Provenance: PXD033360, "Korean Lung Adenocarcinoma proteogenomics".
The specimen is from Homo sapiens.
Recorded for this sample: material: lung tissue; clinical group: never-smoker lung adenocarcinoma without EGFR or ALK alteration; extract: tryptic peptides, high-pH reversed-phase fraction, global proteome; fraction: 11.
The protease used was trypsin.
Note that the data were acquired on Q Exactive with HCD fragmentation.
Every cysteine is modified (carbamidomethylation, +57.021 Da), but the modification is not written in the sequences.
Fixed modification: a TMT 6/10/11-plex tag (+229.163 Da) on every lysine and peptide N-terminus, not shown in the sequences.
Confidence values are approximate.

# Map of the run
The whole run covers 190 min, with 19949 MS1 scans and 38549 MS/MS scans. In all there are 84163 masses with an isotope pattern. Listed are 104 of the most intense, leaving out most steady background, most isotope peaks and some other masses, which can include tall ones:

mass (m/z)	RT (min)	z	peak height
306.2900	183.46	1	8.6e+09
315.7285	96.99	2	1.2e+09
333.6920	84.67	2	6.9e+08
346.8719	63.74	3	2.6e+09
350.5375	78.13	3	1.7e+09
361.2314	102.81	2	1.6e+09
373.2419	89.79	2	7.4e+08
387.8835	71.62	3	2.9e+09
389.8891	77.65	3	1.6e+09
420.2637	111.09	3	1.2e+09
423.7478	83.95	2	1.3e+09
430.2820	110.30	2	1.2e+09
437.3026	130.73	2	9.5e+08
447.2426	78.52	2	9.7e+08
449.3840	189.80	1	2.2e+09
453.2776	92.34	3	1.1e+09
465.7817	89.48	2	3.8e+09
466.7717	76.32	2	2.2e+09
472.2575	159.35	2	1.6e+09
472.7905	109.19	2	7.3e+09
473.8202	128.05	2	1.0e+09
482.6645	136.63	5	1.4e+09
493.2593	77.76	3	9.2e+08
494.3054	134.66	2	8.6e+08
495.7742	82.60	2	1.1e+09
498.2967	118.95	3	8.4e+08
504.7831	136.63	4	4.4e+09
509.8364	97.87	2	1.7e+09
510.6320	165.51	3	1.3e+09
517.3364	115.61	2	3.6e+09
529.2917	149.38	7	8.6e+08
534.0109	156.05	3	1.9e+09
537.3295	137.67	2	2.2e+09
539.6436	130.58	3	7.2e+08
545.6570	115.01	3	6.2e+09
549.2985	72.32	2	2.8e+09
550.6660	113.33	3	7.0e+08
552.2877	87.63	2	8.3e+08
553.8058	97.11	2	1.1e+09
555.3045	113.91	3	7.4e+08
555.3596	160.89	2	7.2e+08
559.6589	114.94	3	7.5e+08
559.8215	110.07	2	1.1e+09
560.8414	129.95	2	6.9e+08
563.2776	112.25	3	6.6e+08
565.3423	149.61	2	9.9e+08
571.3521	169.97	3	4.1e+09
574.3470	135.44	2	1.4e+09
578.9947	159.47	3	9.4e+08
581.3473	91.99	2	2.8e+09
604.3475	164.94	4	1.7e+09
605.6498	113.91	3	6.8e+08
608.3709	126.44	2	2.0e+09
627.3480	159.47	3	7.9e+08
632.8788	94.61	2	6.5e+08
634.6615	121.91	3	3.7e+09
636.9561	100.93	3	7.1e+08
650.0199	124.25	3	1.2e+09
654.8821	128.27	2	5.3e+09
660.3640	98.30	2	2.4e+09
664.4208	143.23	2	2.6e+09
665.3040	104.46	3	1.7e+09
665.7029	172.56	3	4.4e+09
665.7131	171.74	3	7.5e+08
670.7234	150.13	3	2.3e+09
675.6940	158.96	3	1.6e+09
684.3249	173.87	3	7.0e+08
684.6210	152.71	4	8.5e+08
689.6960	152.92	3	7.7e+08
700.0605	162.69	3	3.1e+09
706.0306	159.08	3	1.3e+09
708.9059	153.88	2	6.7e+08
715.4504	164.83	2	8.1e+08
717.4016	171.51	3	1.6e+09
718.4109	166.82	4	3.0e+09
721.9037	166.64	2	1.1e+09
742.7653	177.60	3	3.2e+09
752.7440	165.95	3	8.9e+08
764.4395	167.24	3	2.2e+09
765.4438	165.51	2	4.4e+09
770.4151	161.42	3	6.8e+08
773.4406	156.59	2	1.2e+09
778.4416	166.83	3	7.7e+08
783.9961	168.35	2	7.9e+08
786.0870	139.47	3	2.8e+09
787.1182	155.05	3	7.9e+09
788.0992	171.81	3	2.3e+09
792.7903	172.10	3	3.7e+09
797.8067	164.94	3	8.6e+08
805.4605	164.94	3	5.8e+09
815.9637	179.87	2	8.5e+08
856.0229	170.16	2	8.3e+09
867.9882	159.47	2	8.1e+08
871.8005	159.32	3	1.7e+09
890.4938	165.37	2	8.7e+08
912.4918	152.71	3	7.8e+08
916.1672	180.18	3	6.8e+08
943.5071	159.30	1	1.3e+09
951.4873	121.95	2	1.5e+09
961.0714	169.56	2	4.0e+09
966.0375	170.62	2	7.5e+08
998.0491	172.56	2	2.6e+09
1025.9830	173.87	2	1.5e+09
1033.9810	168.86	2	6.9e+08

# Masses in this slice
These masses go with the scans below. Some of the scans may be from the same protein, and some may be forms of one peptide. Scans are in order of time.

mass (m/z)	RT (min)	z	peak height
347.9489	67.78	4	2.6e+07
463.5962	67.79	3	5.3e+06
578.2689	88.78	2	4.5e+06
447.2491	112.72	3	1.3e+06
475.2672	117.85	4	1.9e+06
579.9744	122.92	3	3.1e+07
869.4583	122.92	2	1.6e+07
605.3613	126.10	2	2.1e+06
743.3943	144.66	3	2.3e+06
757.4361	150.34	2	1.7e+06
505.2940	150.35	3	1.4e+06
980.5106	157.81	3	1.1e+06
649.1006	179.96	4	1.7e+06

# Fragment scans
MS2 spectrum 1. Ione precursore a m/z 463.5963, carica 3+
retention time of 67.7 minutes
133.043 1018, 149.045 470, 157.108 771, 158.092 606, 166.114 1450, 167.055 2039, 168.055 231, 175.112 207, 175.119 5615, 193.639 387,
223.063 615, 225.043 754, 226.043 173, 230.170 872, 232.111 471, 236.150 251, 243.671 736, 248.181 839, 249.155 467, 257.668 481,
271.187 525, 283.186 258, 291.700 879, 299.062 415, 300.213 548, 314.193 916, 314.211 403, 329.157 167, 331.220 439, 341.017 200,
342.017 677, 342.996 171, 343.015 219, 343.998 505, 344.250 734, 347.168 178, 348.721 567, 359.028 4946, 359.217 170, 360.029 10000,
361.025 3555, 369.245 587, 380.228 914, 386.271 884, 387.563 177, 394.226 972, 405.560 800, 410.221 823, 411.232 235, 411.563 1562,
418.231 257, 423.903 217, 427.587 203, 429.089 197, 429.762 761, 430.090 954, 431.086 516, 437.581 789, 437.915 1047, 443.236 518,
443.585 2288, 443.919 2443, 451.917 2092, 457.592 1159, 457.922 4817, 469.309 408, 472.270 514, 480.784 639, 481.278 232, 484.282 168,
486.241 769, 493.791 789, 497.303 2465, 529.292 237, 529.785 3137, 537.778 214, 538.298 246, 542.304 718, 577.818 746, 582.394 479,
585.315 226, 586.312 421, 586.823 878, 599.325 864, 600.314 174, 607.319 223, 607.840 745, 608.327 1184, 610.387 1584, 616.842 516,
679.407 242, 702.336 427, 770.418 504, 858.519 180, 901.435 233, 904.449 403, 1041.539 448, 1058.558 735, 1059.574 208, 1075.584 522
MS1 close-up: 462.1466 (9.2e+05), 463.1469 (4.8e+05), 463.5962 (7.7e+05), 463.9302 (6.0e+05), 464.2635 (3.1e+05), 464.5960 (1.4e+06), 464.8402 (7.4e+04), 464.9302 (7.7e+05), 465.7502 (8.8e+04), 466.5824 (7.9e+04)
Best match: RQICVGDRR
Match confidence: 99%
Source protein: Cathepsin G (CTSG, P08311)
Fragment ions:
175.119 y1+
457.922 prec-NH3+++
529.785 b7++
497.303 b2-NH3+
610.387 b3-NH3+
166.114 y2++
457.592 prec-H2O+++
133.043 imm(C(cam))
394.226 b4++
314.193 y2-NH3+
386.271 b1+
230.170 whole tag
599.325 b8-NH3++
157.108 y1-H2O+
486.241 y4-NH3+
607.840 b8++
1058.558 b7+
158.092 y1-NH3+
472.270 b6++
770.418 b4-NH3+
257.668 b2++
249.155 b2-NH3++
1041.539 b7-NH3+
331.220 y2+
314.211 b3++
193.639 b1++
585.315 y5-NH3+
329.157 internal GDR

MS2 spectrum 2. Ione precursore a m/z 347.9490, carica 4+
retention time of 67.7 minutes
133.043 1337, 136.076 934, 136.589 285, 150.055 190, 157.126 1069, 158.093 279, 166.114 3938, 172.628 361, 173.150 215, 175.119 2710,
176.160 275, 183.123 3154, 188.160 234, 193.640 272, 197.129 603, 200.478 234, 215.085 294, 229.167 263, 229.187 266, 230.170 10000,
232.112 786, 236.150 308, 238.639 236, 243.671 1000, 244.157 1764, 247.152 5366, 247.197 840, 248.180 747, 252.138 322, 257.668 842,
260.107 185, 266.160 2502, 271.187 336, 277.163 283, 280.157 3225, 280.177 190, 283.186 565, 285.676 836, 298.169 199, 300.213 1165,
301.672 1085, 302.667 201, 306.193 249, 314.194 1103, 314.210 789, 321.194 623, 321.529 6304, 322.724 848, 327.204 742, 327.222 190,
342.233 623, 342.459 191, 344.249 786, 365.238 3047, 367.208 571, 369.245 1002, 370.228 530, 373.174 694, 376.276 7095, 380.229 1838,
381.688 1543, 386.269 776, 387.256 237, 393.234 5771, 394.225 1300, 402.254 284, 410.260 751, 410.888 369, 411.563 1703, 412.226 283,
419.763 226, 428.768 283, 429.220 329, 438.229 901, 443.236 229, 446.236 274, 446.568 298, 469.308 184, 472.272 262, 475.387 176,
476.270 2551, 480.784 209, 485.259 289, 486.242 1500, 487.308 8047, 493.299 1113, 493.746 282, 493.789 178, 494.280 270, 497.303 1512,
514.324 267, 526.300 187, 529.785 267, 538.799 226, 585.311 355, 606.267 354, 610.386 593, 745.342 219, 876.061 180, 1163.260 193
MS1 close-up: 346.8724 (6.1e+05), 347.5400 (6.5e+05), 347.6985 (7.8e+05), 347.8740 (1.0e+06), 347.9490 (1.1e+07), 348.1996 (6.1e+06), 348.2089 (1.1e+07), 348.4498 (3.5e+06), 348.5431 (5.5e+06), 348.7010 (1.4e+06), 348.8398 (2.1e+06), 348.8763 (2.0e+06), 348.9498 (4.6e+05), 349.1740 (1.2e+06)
Same neutral mass as scan 1, in a different charge state and at about the same time. Recurring here: scan 1's b1++, b2++, b3++, b4++, b6++, b7++, y1+ and y2++.
Best match: RQICVGDRR
Match confidence: 99%
Source protein: Cathepsin G (CTSG, P08311)
Fragment ions:
230.170 whole tag
166.114 y2++
175.119 y1+
381.688 y6++
497.303 b2-NH3+
486.242 y4-NH3+
133.043 imm(C(cam))
394.225 b4++
314.194 y2-NH3+
301.672 y5++
438.229 y7++
257.668 b2++
314.210 b3++
386.269 b1+
373.174 y6-NH3++
610.386 b3-NH3+
585.311 y5-NH3+
429.220 y3-NH3+
252.138 y4++
485.259 y4-H2O+
493.746 y8-NH3++
158.093 y1-NH3+
193.640 b1++
529.785 b7++
472.272 b6++
745.342 y6-NH3+

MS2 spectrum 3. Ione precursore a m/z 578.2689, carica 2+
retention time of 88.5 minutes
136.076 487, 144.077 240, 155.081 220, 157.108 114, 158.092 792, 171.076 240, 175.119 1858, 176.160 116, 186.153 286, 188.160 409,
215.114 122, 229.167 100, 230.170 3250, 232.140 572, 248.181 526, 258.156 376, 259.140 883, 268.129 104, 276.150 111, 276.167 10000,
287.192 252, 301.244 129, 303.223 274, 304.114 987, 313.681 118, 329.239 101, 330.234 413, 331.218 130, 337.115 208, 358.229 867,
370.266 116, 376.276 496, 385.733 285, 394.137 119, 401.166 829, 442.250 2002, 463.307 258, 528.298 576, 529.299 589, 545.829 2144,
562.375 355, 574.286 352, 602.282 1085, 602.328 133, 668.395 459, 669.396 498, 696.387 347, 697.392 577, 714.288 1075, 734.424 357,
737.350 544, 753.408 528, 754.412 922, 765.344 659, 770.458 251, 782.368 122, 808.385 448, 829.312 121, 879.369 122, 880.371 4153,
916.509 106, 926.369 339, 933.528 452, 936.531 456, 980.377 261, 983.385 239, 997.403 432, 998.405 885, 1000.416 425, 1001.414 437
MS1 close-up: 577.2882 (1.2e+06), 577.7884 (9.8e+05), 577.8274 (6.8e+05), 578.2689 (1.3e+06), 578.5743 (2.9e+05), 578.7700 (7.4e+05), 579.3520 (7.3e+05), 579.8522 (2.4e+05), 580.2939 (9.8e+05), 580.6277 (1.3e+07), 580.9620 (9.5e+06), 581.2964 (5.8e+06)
Best match: PDCYDTR
Match confidence: 99%
Source protein: Vitamin D-binding protein (GC, P02774)
Fragment ions:
276.167 y2+
880.371 b5+
230.170 whole tag
442.250 b2+
175.119 y1+
602.282 b3+
714.288 y5+
259.140 y2-NH3+
158.092 y1-NH3+
765.344 b4+
737.350 a4+
136.076 imm(Y)
258.156 y2-H2O+
574.286 a3+
829.312 y6+
157.108 y1-H2O+

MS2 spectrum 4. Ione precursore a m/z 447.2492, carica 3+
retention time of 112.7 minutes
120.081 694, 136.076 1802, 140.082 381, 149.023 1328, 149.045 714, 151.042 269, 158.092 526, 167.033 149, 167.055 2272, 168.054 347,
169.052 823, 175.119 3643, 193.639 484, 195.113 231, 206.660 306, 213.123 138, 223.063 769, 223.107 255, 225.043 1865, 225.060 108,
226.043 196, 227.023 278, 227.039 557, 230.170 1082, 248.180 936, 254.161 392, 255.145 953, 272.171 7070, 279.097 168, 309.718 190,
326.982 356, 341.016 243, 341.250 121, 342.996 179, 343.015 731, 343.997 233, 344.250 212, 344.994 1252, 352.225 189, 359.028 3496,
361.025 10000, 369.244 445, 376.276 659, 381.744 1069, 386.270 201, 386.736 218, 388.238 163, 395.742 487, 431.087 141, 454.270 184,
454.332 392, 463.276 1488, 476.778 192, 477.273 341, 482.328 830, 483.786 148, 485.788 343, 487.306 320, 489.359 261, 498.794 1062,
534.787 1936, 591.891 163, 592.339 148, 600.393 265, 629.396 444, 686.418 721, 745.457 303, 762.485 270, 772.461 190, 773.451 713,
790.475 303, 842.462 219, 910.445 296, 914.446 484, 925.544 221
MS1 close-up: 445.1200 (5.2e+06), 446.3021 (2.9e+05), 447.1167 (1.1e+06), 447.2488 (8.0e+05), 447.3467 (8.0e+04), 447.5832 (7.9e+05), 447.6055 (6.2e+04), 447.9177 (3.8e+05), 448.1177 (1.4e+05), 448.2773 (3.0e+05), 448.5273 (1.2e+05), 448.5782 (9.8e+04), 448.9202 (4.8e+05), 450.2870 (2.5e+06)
Best match: RIFGSYDPR
Match confidence: 99%
Source protein: Cathepsin G (CTSG, P08311)
Fragment ions:
272.171 y2+
175.119 y1+
534.787 b7++
136.076 imm(Y)
230.170 whole tag
255.145 y2-NH3+
482.328 b2-NH3+
686.418 b4-NH3+
773.451 b5-NH3+
120.081 imm(F)
158.092 y1-NH3+
395.742 b5++
193.639 b1++
629.396 b3-NH3+
254.161 y2-H2O+
477.273 b6++
790.475 b5+
762.485 a5+
386.736 b5-H2O++
386.270 b1+
772.461 b5-H2O+
352.225 b4++

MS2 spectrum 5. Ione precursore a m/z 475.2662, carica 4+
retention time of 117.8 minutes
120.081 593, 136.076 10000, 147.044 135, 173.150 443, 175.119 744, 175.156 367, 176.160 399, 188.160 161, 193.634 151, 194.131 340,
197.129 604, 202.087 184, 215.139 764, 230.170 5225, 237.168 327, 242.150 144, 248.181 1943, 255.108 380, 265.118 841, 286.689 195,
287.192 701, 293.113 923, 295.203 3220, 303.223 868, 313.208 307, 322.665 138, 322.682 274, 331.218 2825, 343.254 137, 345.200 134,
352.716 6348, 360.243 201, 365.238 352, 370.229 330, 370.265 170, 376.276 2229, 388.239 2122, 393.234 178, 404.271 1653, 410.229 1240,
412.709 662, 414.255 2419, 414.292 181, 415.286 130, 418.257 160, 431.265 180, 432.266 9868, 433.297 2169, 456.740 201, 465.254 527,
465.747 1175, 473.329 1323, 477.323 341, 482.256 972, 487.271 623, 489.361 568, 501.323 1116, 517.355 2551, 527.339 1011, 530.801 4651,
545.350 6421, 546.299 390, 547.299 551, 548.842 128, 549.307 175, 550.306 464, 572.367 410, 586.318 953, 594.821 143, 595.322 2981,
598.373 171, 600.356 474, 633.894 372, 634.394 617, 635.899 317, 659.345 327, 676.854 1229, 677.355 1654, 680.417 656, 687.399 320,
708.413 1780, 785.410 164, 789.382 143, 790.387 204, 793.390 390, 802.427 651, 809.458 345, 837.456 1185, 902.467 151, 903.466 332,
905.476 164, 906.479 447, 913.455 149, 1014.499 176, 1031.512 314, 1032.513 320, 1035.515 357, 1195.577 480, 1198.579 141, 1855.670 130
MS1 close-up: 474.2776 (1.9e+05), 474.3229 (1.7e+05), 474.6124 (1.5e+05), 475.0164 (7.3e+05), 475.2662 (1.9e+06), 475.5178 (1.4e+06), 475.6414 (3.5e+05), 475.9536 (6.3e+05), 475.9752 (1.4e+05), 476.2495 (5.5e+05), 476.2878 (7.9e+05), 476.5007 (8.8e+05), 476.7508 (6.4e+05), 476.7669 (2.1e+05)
Best match: TTIYEIQDDRGK selected as M+1
Match confidence: 99%
Source protein: Gamma-interferon-inducible protein 16 (IFI16, Q16666)
Fragment ions:
136.076 imm(Y)
432.266 b2+
545.350 b3+
352.716 y4++
230.170 whole tag
530.801 y7++
295.203 y3++
595.322 y8++
331.218 b1+
517.355 a3+
414.255 b2-H2O+
376.276 y1+
433.297 y2+
708.413 b4+
677.355 y9++ 13C
404.271 a2+
410.229 y5++
676.854 y9++
837.456 b5+
465.747 y6-NH3++
527.339 b3-H2O+
586.318 y8-H2O++
293.113 internal YE
303.223 a1+
265.118 internal YE-CO
215.139 internal TI
287.192 y3-NH3++ 13C
680.417 a4+
802.427 y5-NH3+
197.129 internal TI-H2O
465.254 y6-H2O++
572.367 y3-NH3+
809.458 a5+
687.399 y4-NH3+
286.689 y3-NH3++
242.150 internal IQ
415.286 y2-H2O+

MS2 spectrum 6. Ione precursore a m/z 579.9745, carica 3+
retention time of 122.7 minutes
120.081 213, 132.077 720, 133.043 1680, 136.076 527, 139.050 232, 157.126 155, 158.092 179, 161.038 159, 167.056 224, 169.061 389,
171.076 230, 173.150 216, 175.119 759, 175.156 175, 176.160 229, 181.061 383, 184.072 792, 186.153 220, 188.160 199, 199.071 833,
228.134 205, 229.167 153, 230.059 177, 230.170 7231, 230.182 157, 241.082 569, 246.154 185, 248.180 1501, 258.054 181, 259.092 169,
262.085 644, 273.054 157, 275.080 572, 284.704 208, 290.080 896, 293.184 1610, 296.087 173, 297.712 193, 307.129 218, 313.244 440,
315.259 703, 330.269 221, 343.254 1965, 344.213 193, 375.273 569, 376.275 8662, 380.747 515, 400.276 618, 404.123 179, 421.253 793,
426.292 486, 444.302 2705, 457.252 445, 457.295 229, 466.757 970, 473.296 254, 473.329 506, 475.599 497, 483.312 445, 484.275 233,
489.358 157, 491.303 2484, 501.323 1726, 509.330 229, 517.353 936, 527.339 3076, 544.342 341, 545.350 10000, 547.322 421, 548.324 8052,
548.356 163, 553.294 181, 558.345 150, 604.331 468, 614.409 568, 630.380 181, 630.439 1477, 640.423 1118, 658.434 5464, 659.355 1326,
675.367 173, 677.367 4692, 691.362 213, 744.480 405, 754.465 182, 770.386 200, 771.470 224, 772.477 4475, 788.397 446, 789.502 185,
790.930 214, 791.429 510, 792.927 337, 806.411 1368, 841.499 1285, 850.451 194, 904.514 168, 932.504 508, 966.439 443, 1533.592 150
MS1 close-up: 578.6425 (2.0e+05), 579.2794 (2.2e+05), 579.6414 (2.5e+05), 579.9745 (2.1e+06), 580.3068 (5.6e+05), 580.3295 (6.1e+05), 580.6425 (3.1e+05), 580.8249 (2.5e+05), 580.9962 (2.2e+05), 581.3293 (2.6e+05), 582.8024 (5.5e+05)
Best match: LTTINCEEGDK
Match confidence: 99%
Source protein: Gamma-interferon-inducible protein 16 (IFI16, Q16666)
Fragment ions:
545.350 b3+
376.275 y1+
548.324 y3+
230.170 whole tag
658.434 b4+
677.367 y4+
772.477 b5+
527.339 b3-H2O+
444.302 b2+
491.303 y2+
343.254 b1+
133.043 imm(C(cam))
630.439 a4+
806.411 y5+
659.355 y4-H2O+
640.423 b4-H2O+
517.353 a3+
290.080 internal CE
315.259 a1+
262.085 internal CE-CO
275.080 internal NC
241.082 internal EE-H2O
932.504 b6+
426.292 b2-H2O+
788.397 y5-H2O+
966.439 y6+
744.480 a5+
473.296 y2-H2O+
228.134 internal IN
246.154 y2++
754.465 b5-H2O+
404.123 internal NCE
259.092 internal EE
904.514 a6+

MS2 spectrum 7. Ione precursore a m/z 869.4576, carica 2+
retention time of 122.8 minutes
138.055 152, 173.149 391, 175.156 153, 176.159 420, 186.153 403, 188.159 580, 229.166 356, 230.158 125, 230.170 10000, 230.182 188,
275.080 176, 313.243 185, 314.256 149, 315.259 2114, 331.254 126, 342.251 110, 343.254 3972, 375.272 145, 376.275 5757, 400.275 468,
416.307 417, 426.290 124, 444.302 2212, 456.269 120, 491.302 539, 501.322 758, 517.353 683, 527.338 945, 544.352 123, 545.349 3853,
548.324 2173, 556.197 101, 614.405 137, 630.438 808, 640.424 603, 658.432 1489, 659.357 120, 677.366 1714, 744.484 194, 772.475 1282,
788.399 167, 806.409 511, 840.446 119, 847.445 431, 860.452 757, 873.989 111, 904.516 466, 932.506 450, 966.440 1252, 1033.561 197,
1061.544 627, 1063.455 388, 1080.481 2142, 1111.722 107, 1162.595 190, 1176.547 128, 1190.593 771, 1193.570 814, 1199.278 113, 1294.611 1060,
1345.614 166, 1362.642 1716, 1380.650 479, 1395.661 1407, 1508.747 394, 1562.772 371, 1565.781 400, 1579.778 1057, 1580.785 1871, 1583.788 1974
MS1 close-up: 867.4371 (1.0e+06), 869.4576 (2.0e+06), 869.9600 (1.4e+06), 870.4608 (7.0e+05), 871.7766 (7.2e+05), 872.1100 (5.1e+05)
Same neutral mass as scan 6, at another charge and at about the same time. Shared peaks include that scan's b5+, b6+, y1+, y2+, y3+, y4+, y5+ and y6+.
Best match: LTTINCEEGDK
Match confidence: 99%
Source protein: Gamma-interferon-inducible protein 16 (IFI16, Q16666)
Fragment ions:
230.170 whole tag
376.275 y1+
343.254 b1+
545.349 b3+
444.302 b2+
548.324 y3+
1080.481 y7+
315.259 a1+
1362.642 b10+
677.366 y4+
658.432 b4+
1395.661 y10+
772.475 b5+
966.440 y6+
1294.611 y9+
527.338 b3-H2O+
1193.570 y8+
630.438 a4+
1190.593 b8+
860.452 prec-H2O++
517.353 a3+
1061.544 b7+
640.424 b4-H2O+
491.302 y2+
806.409 y5+
904.516 a6+
932.506 b6+
416.307 a2+
1063.455 y7-NH3+
1033.561 a7+
744.484 a5+
1162.595 a8+
275.080 internal NC
788.399 y5-H2O+
1345.614 b10-NH3+
1176.547 y8-NH3+
426.290 b2-H2O+
659.357 y4-H2O+

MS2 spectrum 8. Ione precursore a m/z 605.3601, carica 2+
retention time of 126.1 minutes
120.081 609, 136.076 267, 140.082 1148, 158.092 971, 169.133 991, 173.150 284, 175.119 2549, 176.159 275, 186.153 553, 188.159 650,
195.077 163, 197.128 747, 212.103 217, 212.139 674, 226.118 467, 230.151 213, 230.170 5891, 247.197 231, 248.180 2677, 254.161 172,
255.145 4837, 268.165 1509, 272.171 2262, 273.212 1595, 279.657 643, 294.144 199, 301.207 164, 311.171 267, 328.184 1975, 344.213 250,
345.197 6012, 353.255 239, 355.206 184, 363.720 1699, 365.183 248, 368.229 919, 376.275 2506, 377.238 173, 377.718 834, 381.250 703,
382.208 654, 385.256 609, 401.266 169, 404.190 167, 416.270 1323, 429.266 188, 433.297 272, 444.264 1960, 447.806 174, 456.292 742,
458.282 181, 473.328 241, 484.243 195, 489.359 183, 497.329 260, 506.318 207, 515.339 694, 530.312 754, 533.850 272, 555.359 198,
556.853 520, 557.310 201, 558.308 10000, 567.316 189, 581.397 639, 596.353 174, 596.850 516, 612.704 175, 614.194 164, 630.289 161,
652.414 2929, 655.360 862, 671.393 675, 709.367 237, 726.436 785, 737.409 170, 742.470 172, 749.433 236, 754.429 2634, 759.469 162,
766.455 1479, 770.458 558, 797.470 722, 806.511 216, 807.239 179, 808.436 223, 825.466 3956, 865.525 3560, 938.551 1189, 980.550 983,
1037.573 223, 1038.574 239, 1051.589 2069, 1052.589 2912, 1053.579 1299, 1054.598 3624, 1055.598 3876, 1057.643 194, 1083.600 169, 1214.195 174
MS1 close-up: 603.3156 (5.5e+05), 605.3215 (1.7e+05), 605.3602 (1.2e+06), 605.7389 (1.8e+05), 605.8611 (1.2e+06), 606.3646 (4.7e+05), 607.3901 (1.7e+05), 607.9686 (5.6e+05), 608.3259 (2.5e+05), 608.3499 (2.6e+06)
Best match: N(+0.98)VNPVALPR
Match confidence: 99%
Source protein: Cathepsin G (CTSG, P08311)
Fragment ions:
558.308 b3+
345.197 b1+
230.170 whole tag
255.145 y2-NH3+
825.466 b6+
865.525 y8+
652.414 y6+
754.429 b5+
175.119 y1+
272.171 y2+
444.264 b2+
268.165 internal PVA
766.455 y7+
416.270 a2+
938.551 b7+
169.133 internal PV-CO
158.092 y1-NH3+
368.229 y3-NH3+
655.360 b4+
726.436 a5+
530.312 a3+
197.128 internal PV
456.292 y4+
797.470 a6+
381.250 internal PVAL
382.208 internal NPVA
385.256 y3+
596.850 prec-NH3++
311.171 internal VNP
749.433 y7-NH3+
808.436 b6-NH3+
212.103 internal NP
555.359 y5+
596.353 prec-H2O++
254.161 y2-H2O+
737.409 b5-NH3+

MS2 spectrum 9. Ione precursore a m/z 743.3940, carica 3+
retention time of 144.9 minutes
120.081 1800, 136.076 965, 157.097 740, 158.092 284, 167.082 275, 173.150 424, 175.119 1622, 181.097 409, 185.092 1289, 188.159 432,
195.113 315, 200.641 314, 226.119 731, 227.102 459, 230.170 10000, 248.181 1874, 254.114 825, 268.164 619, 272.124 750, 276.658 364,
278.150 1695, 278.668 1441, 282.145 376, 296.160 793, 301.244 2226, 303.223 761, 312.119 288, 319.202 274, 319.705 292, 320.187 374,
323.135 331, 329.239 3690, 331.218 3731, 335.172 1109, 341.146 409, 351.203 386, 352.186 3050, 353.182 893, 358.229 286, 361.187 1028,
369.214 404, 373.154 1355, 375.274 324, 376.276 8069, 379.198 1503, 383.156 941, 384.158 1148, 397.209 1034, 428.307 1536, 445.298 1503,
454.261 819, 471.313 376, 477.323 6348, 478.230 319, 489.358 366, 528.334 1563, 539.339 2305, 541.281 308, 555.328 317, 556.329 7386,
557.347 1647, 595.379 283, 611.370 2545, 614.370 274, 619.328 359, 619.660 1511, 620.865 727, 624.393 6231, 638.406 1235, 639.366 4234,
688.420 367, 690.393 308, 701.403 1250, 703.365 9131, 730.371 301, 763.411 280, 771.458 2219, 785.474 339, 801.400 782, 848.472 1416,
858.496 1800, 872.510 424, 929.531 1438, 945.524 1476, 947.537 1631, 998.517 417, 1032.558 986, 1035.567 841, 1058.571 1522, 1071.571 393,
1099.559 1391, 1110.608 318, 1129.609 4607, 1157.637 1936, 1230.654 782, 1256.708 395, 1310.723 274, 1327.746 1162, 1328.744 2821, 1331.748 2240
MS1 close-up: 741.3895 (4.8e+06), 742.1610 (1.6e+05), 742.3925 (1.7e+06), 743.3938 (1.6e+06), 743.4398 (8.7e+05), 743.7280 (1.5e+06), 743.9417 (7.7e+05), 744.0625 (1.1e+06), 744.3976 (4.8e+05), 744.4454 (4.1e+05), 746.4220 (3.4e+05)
Best match: TPQM(+15.99)PPTTPSSSFFTK
Match confidence: 99%
Source protein: Gamma-interferon-inducible protein 16 (IFI16, Q16666)
Fragment ions:
230.170 whole tag
703.365 b4+
376.276 y1+
556.329 b3+
477.323 y2+
624.393 y3+
1129.609 y8+
639.366 b4-CH4SO+
331.218 b1+
771.458 y4+
120.081 imm(F)
858.496 y5+
278.150 internal PPT-H2O
528.334 a3+
945.524 y6+
1099.559 b8+
373.154 internal PQM(+15.99)
397.209 internal PPTT
1032.558 y7+
1035.567 b8-CH4SO+
254.114 internal PSS-H2O
296.160 internal PPT
1230.654 y9+
303.223 a1+
272.124 internal PSS
998.517 b7+
1071.571 a8+
763.411 y12++

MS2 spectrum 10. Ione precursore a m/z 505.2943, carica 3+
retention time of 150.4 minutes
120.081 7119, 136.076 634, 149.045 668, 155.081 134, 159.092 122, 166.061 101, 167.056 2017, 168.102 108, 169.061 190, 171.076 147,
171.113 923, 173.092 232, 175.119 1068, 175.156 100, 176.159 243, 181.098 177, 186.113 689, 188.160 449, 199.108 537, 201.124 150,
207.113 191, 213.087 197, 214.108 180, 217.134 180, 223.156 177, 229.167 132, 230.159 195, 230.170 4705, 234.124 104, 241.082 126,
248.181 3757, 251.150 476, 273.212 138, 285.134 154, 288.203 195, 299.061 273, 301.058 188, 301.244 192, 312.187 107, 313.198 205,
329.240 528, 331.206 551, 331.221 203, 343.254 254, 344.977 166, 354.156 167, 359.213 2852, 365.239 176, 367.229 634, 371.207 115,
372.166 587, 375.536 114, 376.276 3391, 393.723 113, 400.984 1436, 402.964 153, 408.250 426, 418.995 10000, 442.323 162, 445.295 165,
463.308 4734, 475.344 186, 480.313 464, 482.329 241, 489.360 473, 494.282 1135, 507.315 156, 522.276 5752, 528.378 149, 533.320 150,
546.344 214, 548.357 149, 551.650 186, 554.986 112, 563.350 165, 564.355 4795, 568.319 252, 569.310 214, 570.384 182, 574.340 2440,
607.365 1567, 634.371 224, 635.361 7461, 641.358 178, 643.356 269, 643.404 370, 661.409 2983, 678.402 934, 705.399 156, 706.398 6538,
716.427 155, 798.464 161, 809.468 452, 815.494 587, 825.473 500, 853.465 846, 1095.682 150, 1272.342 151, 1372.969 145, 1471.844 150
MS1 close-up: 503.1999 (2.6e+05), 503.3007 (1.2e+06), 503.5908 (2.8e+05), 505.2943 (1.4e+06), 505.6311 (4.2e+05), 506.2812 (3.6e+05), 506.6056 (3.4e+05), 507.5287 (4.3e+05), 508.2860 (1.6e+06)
Best match: EYLAFPTSK
Match confidence: 99%
Source protein: Sphingomyelin phosphodiesterase 3 (SMPD3, Q9NY59)
Fragment ions:
635.361 b3+
120.081 imm(F)
706.398 b4+
522.276 b2+
564.355 y3+
463.308 y2+
230.170 whole tag
376.276 y1+
661.409 y4+
359.213 b1+
607.365 a3+
494.282 a2+
678.402 a4+
171.113 internal PT-CO
853.465 b5+
136.076 imm(Y)
331.206 y4++
199.108 internal PT
825.473 a5+
643.404 y4-H2O+
546.344 y3-H2O+
331.221 a1+
181.098 internal PT-H2O
445.295 y2-H2O+

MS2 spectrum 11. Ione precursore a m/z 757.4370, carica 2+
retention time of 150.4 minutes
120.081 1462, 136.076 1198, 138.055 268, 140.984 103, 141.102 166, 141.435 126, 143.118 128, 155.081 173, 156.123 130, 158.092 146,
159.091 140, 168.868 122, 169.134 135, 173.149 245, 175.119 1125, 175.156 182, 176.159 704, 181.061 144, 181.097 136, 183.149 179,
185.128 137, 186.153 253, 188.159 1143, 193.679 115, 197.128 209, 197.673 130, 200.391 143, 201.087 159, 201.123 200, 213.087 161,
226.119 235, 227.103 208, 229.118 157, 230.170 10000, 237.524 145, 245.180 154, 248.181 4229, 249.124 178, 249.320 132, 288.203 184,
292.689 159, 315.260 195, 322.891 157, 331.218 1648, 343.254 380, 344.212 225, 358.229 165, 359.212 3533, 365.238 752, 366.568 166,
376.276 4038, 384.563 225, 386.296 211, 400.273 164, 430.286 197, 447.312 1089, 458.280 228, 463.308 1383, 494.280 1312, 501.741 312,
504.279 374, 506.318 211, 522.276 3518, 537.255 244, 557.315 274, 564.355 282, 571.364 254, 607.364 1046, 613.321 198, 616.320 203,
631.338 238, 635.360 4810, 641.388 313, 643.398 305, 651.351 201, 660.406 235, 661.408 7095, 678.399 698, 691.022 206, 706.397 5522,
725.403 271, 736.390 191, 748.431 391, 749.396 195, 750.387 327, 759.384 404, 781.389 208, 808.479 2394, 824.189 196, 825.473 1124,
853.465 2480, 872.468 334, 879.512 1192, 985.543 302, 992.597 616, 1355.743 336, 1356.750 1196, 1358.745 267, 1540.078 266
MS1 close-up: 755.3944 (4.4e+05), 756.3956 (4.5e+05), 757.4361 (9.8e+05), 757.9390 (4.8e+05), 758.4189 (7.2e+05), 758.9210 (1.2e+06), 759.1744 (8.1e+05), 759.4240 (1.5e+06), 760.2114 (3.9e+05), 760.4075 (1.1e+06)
The same neutral mass as scan 10, in a different charge state and at about the same time. Shared peaks include scan 10's b2+, b3+, b4+, b5+, y1+, y2+, y3+ and y4+.
Best match: EYLAFPTSK
Match confidence: 99%
Source protein: Sphingomyelin phosphodiesterase 3 (SMPD3, Q9NY59)
Fragment ions:
230.170 whole tag
661.408 y4+
706.397 b4+
635.360 b3+
376.276 y1+
359.212 b1+
522.276 b2+
853.465 b5+
808.479 y5+
331.218 a1+
120.081 imm(F)
463.308 y2+
494.280 a2+
136.076 imm(Y)
879.512 y6+
825.473 a5+
607.364 a3+
678.399 a4+
992.597 y7+
748.431 prec-H2O++
643.398 y4-H2O+
564.355 y3+
185.128 internal LA

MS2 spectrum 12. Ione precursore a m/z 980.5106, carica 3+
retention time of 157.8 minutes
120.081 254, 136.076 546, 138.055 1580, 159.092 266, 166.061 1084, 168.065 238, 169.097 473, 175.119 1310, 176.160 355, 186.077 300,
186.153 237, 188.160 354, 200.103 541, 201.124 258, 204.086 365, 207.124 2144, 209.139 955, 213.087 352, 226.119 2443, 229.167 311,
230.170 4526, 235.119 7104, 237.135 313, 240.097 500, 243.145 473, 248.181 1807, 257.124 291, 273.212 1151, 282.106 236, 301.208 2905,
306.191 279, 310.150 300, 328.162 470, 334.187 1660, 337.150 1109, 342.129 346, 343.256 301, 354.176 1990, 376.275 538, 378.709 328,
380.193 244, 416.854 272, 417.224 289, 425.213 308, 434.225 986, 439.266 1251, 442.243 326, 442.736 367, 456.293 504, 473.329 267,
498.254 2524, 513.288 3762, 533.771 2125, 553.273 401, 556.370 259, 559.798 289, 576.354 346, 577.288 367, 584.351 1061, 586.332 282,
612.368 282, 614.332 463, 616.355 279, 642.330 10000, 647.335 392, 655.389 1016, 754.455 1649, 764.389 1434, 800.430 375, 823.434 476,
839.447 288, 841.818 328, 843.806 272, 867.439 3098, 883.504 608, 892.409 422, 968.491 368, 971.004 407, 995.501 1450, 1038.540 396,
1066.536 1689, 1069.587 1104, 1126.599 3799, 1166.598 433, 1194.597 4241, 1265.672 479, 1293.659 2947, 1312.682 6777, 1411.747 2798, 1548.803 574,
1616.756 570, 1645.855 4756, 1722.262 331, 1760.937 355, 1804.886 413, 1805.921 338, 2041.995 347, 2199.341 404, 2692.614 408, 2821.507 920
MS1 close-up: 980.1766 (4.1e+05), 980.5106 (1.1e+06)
Best match: APDEPQQAQVPHVWGWEVAGAPALR selected as M+1
Match confidence: 99%
Source protein: Mitotic interactor and substrate of PLK1 (MISP, Q8IVT2)
Fragment ions:
642.330 b4+
235.119 internal PH
1312.682 y12+
1645.855 y15+
230.170 whole tag
1194.597 b9+
1126.599 y11+
513.288 b3+
867.439 b6+
1293.659 b10+
301.208 b1+
1411.747 y13+
226.119 internal PQ
207.124 internal PH-CO
354.176 internal PQQ
1066.536 b8+
334.187 internal VPH
754.455 y8+
995.501 b7+
764.389 b12++
175.119 y1+
439.266 y4-NH3+
273.212 a1+
1069.587 y10+
584.351 y6+
655.389 y7+
209.139 internal HV-CO
883.504 y9+
1548.803 y14+
200.103 internal QA
456.293 y4+
1265.672 a10+
823.434 y15++
169.097 internal AP
328.162 internal QQA
614.332 a4+
1166.598 a9+
553.273 internal PQQAQ
1038.540 a8+
577.288 internal PHVWG
213.087 internal PD
342.129 internal PDE
237.135 internal HV
425.213 internal PQQA
257.124 internal QQ
839.447 a6+
159.092 imm(W)

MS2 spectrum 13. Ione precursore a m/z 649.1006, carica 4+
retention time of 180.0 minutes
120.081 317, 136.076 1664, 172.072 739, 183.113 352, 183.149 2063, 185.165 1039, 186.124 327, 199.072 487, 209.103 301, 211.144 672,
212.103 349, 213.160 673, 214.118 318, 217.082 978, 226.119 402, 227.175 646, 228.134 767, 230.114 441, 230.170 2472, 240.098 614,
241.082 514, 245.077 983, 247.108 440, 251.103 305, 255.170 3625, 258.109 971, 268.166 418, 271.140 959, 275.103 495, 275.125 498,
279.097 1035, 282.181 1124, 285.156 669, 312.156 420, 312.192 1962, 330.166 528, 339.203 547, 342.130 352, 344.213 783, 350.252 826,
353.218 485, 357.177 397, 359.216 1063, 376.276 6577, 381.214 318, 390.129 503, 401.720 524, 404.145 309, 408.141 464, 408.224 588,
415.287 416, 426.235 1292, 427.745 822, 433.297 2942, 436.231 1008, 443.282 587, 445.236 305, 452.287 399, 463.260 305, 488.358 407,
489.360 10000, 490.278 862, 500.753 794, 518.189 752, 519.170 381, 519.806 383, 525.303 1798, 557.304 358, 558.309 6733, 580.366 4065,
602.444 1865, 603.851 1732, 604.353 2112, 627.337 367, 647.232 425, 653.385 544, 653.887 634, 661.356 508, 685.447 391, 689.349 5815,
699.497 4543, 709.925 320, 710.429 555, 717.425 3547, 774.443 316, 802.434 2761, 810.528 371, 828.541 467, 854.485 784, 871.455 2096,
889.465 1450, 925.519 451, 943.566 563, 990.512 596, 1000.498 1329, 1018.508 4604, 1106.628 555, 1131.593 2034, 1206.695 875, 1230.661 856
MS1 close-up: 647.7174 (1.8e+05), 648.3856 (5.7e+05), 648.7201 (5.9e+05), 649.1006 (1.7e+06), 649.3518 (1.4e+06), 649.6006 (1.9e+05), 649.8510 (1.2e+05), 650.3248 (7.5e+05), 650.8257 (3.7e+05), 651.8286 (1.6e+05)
Best match: NVDMLSELVQEYDEPILK
Match confidence: 99%
Source protein: Nucleosome assembly protein 1-like 4 (NAP1L4, Q99733)
Fragment ions:
489.360 y2+
558.309 b3+
376.276 y1+
689.349 b4+
1018.508 b7+
699.497 y4+
802.434 b5+
230.170 whole tag
871.455 b6-H2O+
183.149 internal PI-CO
1131.593 b8+
602.444 y3+
136.076 imm(Y)
889.465 b6+
1000.498 b7-H2O+
185.165 internal LV-CO
279.097 internal YD
245.077 internal DE
217.082 internal SE
258.109 internal QE
1230.661 b9+
350.252 y4++
344.213 b1+
228.134 internal VQ
213.160 internal LV
211.144 internal PI
227.175 internal IL
240.098 internal QE-H2O
990.512 a7+
443.282 b2+
943.566 y6+
1106.628 y7+
330.166 internal LSE
661.356 a4+
390.129 internal EYD-H2O
199.072 internal SE-H2O
828.541 y5+
408.141 internal EYD
230.114 internal QE-CO
312.156 internal LSE-H2O
415.287 a2+
357.177 internal VQE
810.528 y5-H2O+
342.130 internal DEP
774.443 a5+
251.103 internal YD-CO

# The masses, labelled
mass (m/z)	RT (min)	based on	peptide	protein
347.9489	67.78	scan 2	RQICVGDRR	CTSG
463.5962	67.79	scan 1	RQICVGDRR	CTSG
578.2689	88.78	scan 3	PDCYDTR	GC
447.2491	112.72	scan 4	RIFGSYDPR	CTSG
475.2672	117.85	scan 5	TTIYEIQDDRGK selected as M+1	IFI16
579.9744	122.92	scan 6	LTTINCEEGDK	IFI16
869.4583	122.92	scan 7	LTTINCEEGDK	IFI16
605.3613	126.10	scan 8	N(+0.98)VNPVALPR	CTSG
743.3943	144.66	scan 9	TPQM(+15.99)PPTTPSSSFFTK	IFI16
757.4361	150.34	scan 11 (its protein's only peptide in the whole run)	EYLAFPTSK	SMPD3 (rests on one peptide)
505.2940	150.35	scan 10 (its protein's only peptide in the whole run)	EYLAFPTSK	SMPD3 (rests on one peptide)
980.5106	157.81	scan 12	APDEPQQAQVPHVWGWEVAGAPALR selected as M+1	MISP
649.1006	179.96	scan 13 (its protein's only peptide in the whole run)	NVDMLSELVQEYDEPILK	NAP1L4 (rests on one peptide)

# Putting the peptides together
- Scans 1, 2, 4 and 8: 3 peptides of Cathepsin G (CTSG, P08311). These scans cover residues 123-131 and 174-191 of its 255 residues.
- Scans 5, 6, 7 and 9: 3 peptides of Gamma-interferon-inducible protein 16 (IFI16, Q16666). These scans cover residues 331-342, 428-443 and 722-732 of its 785 residues.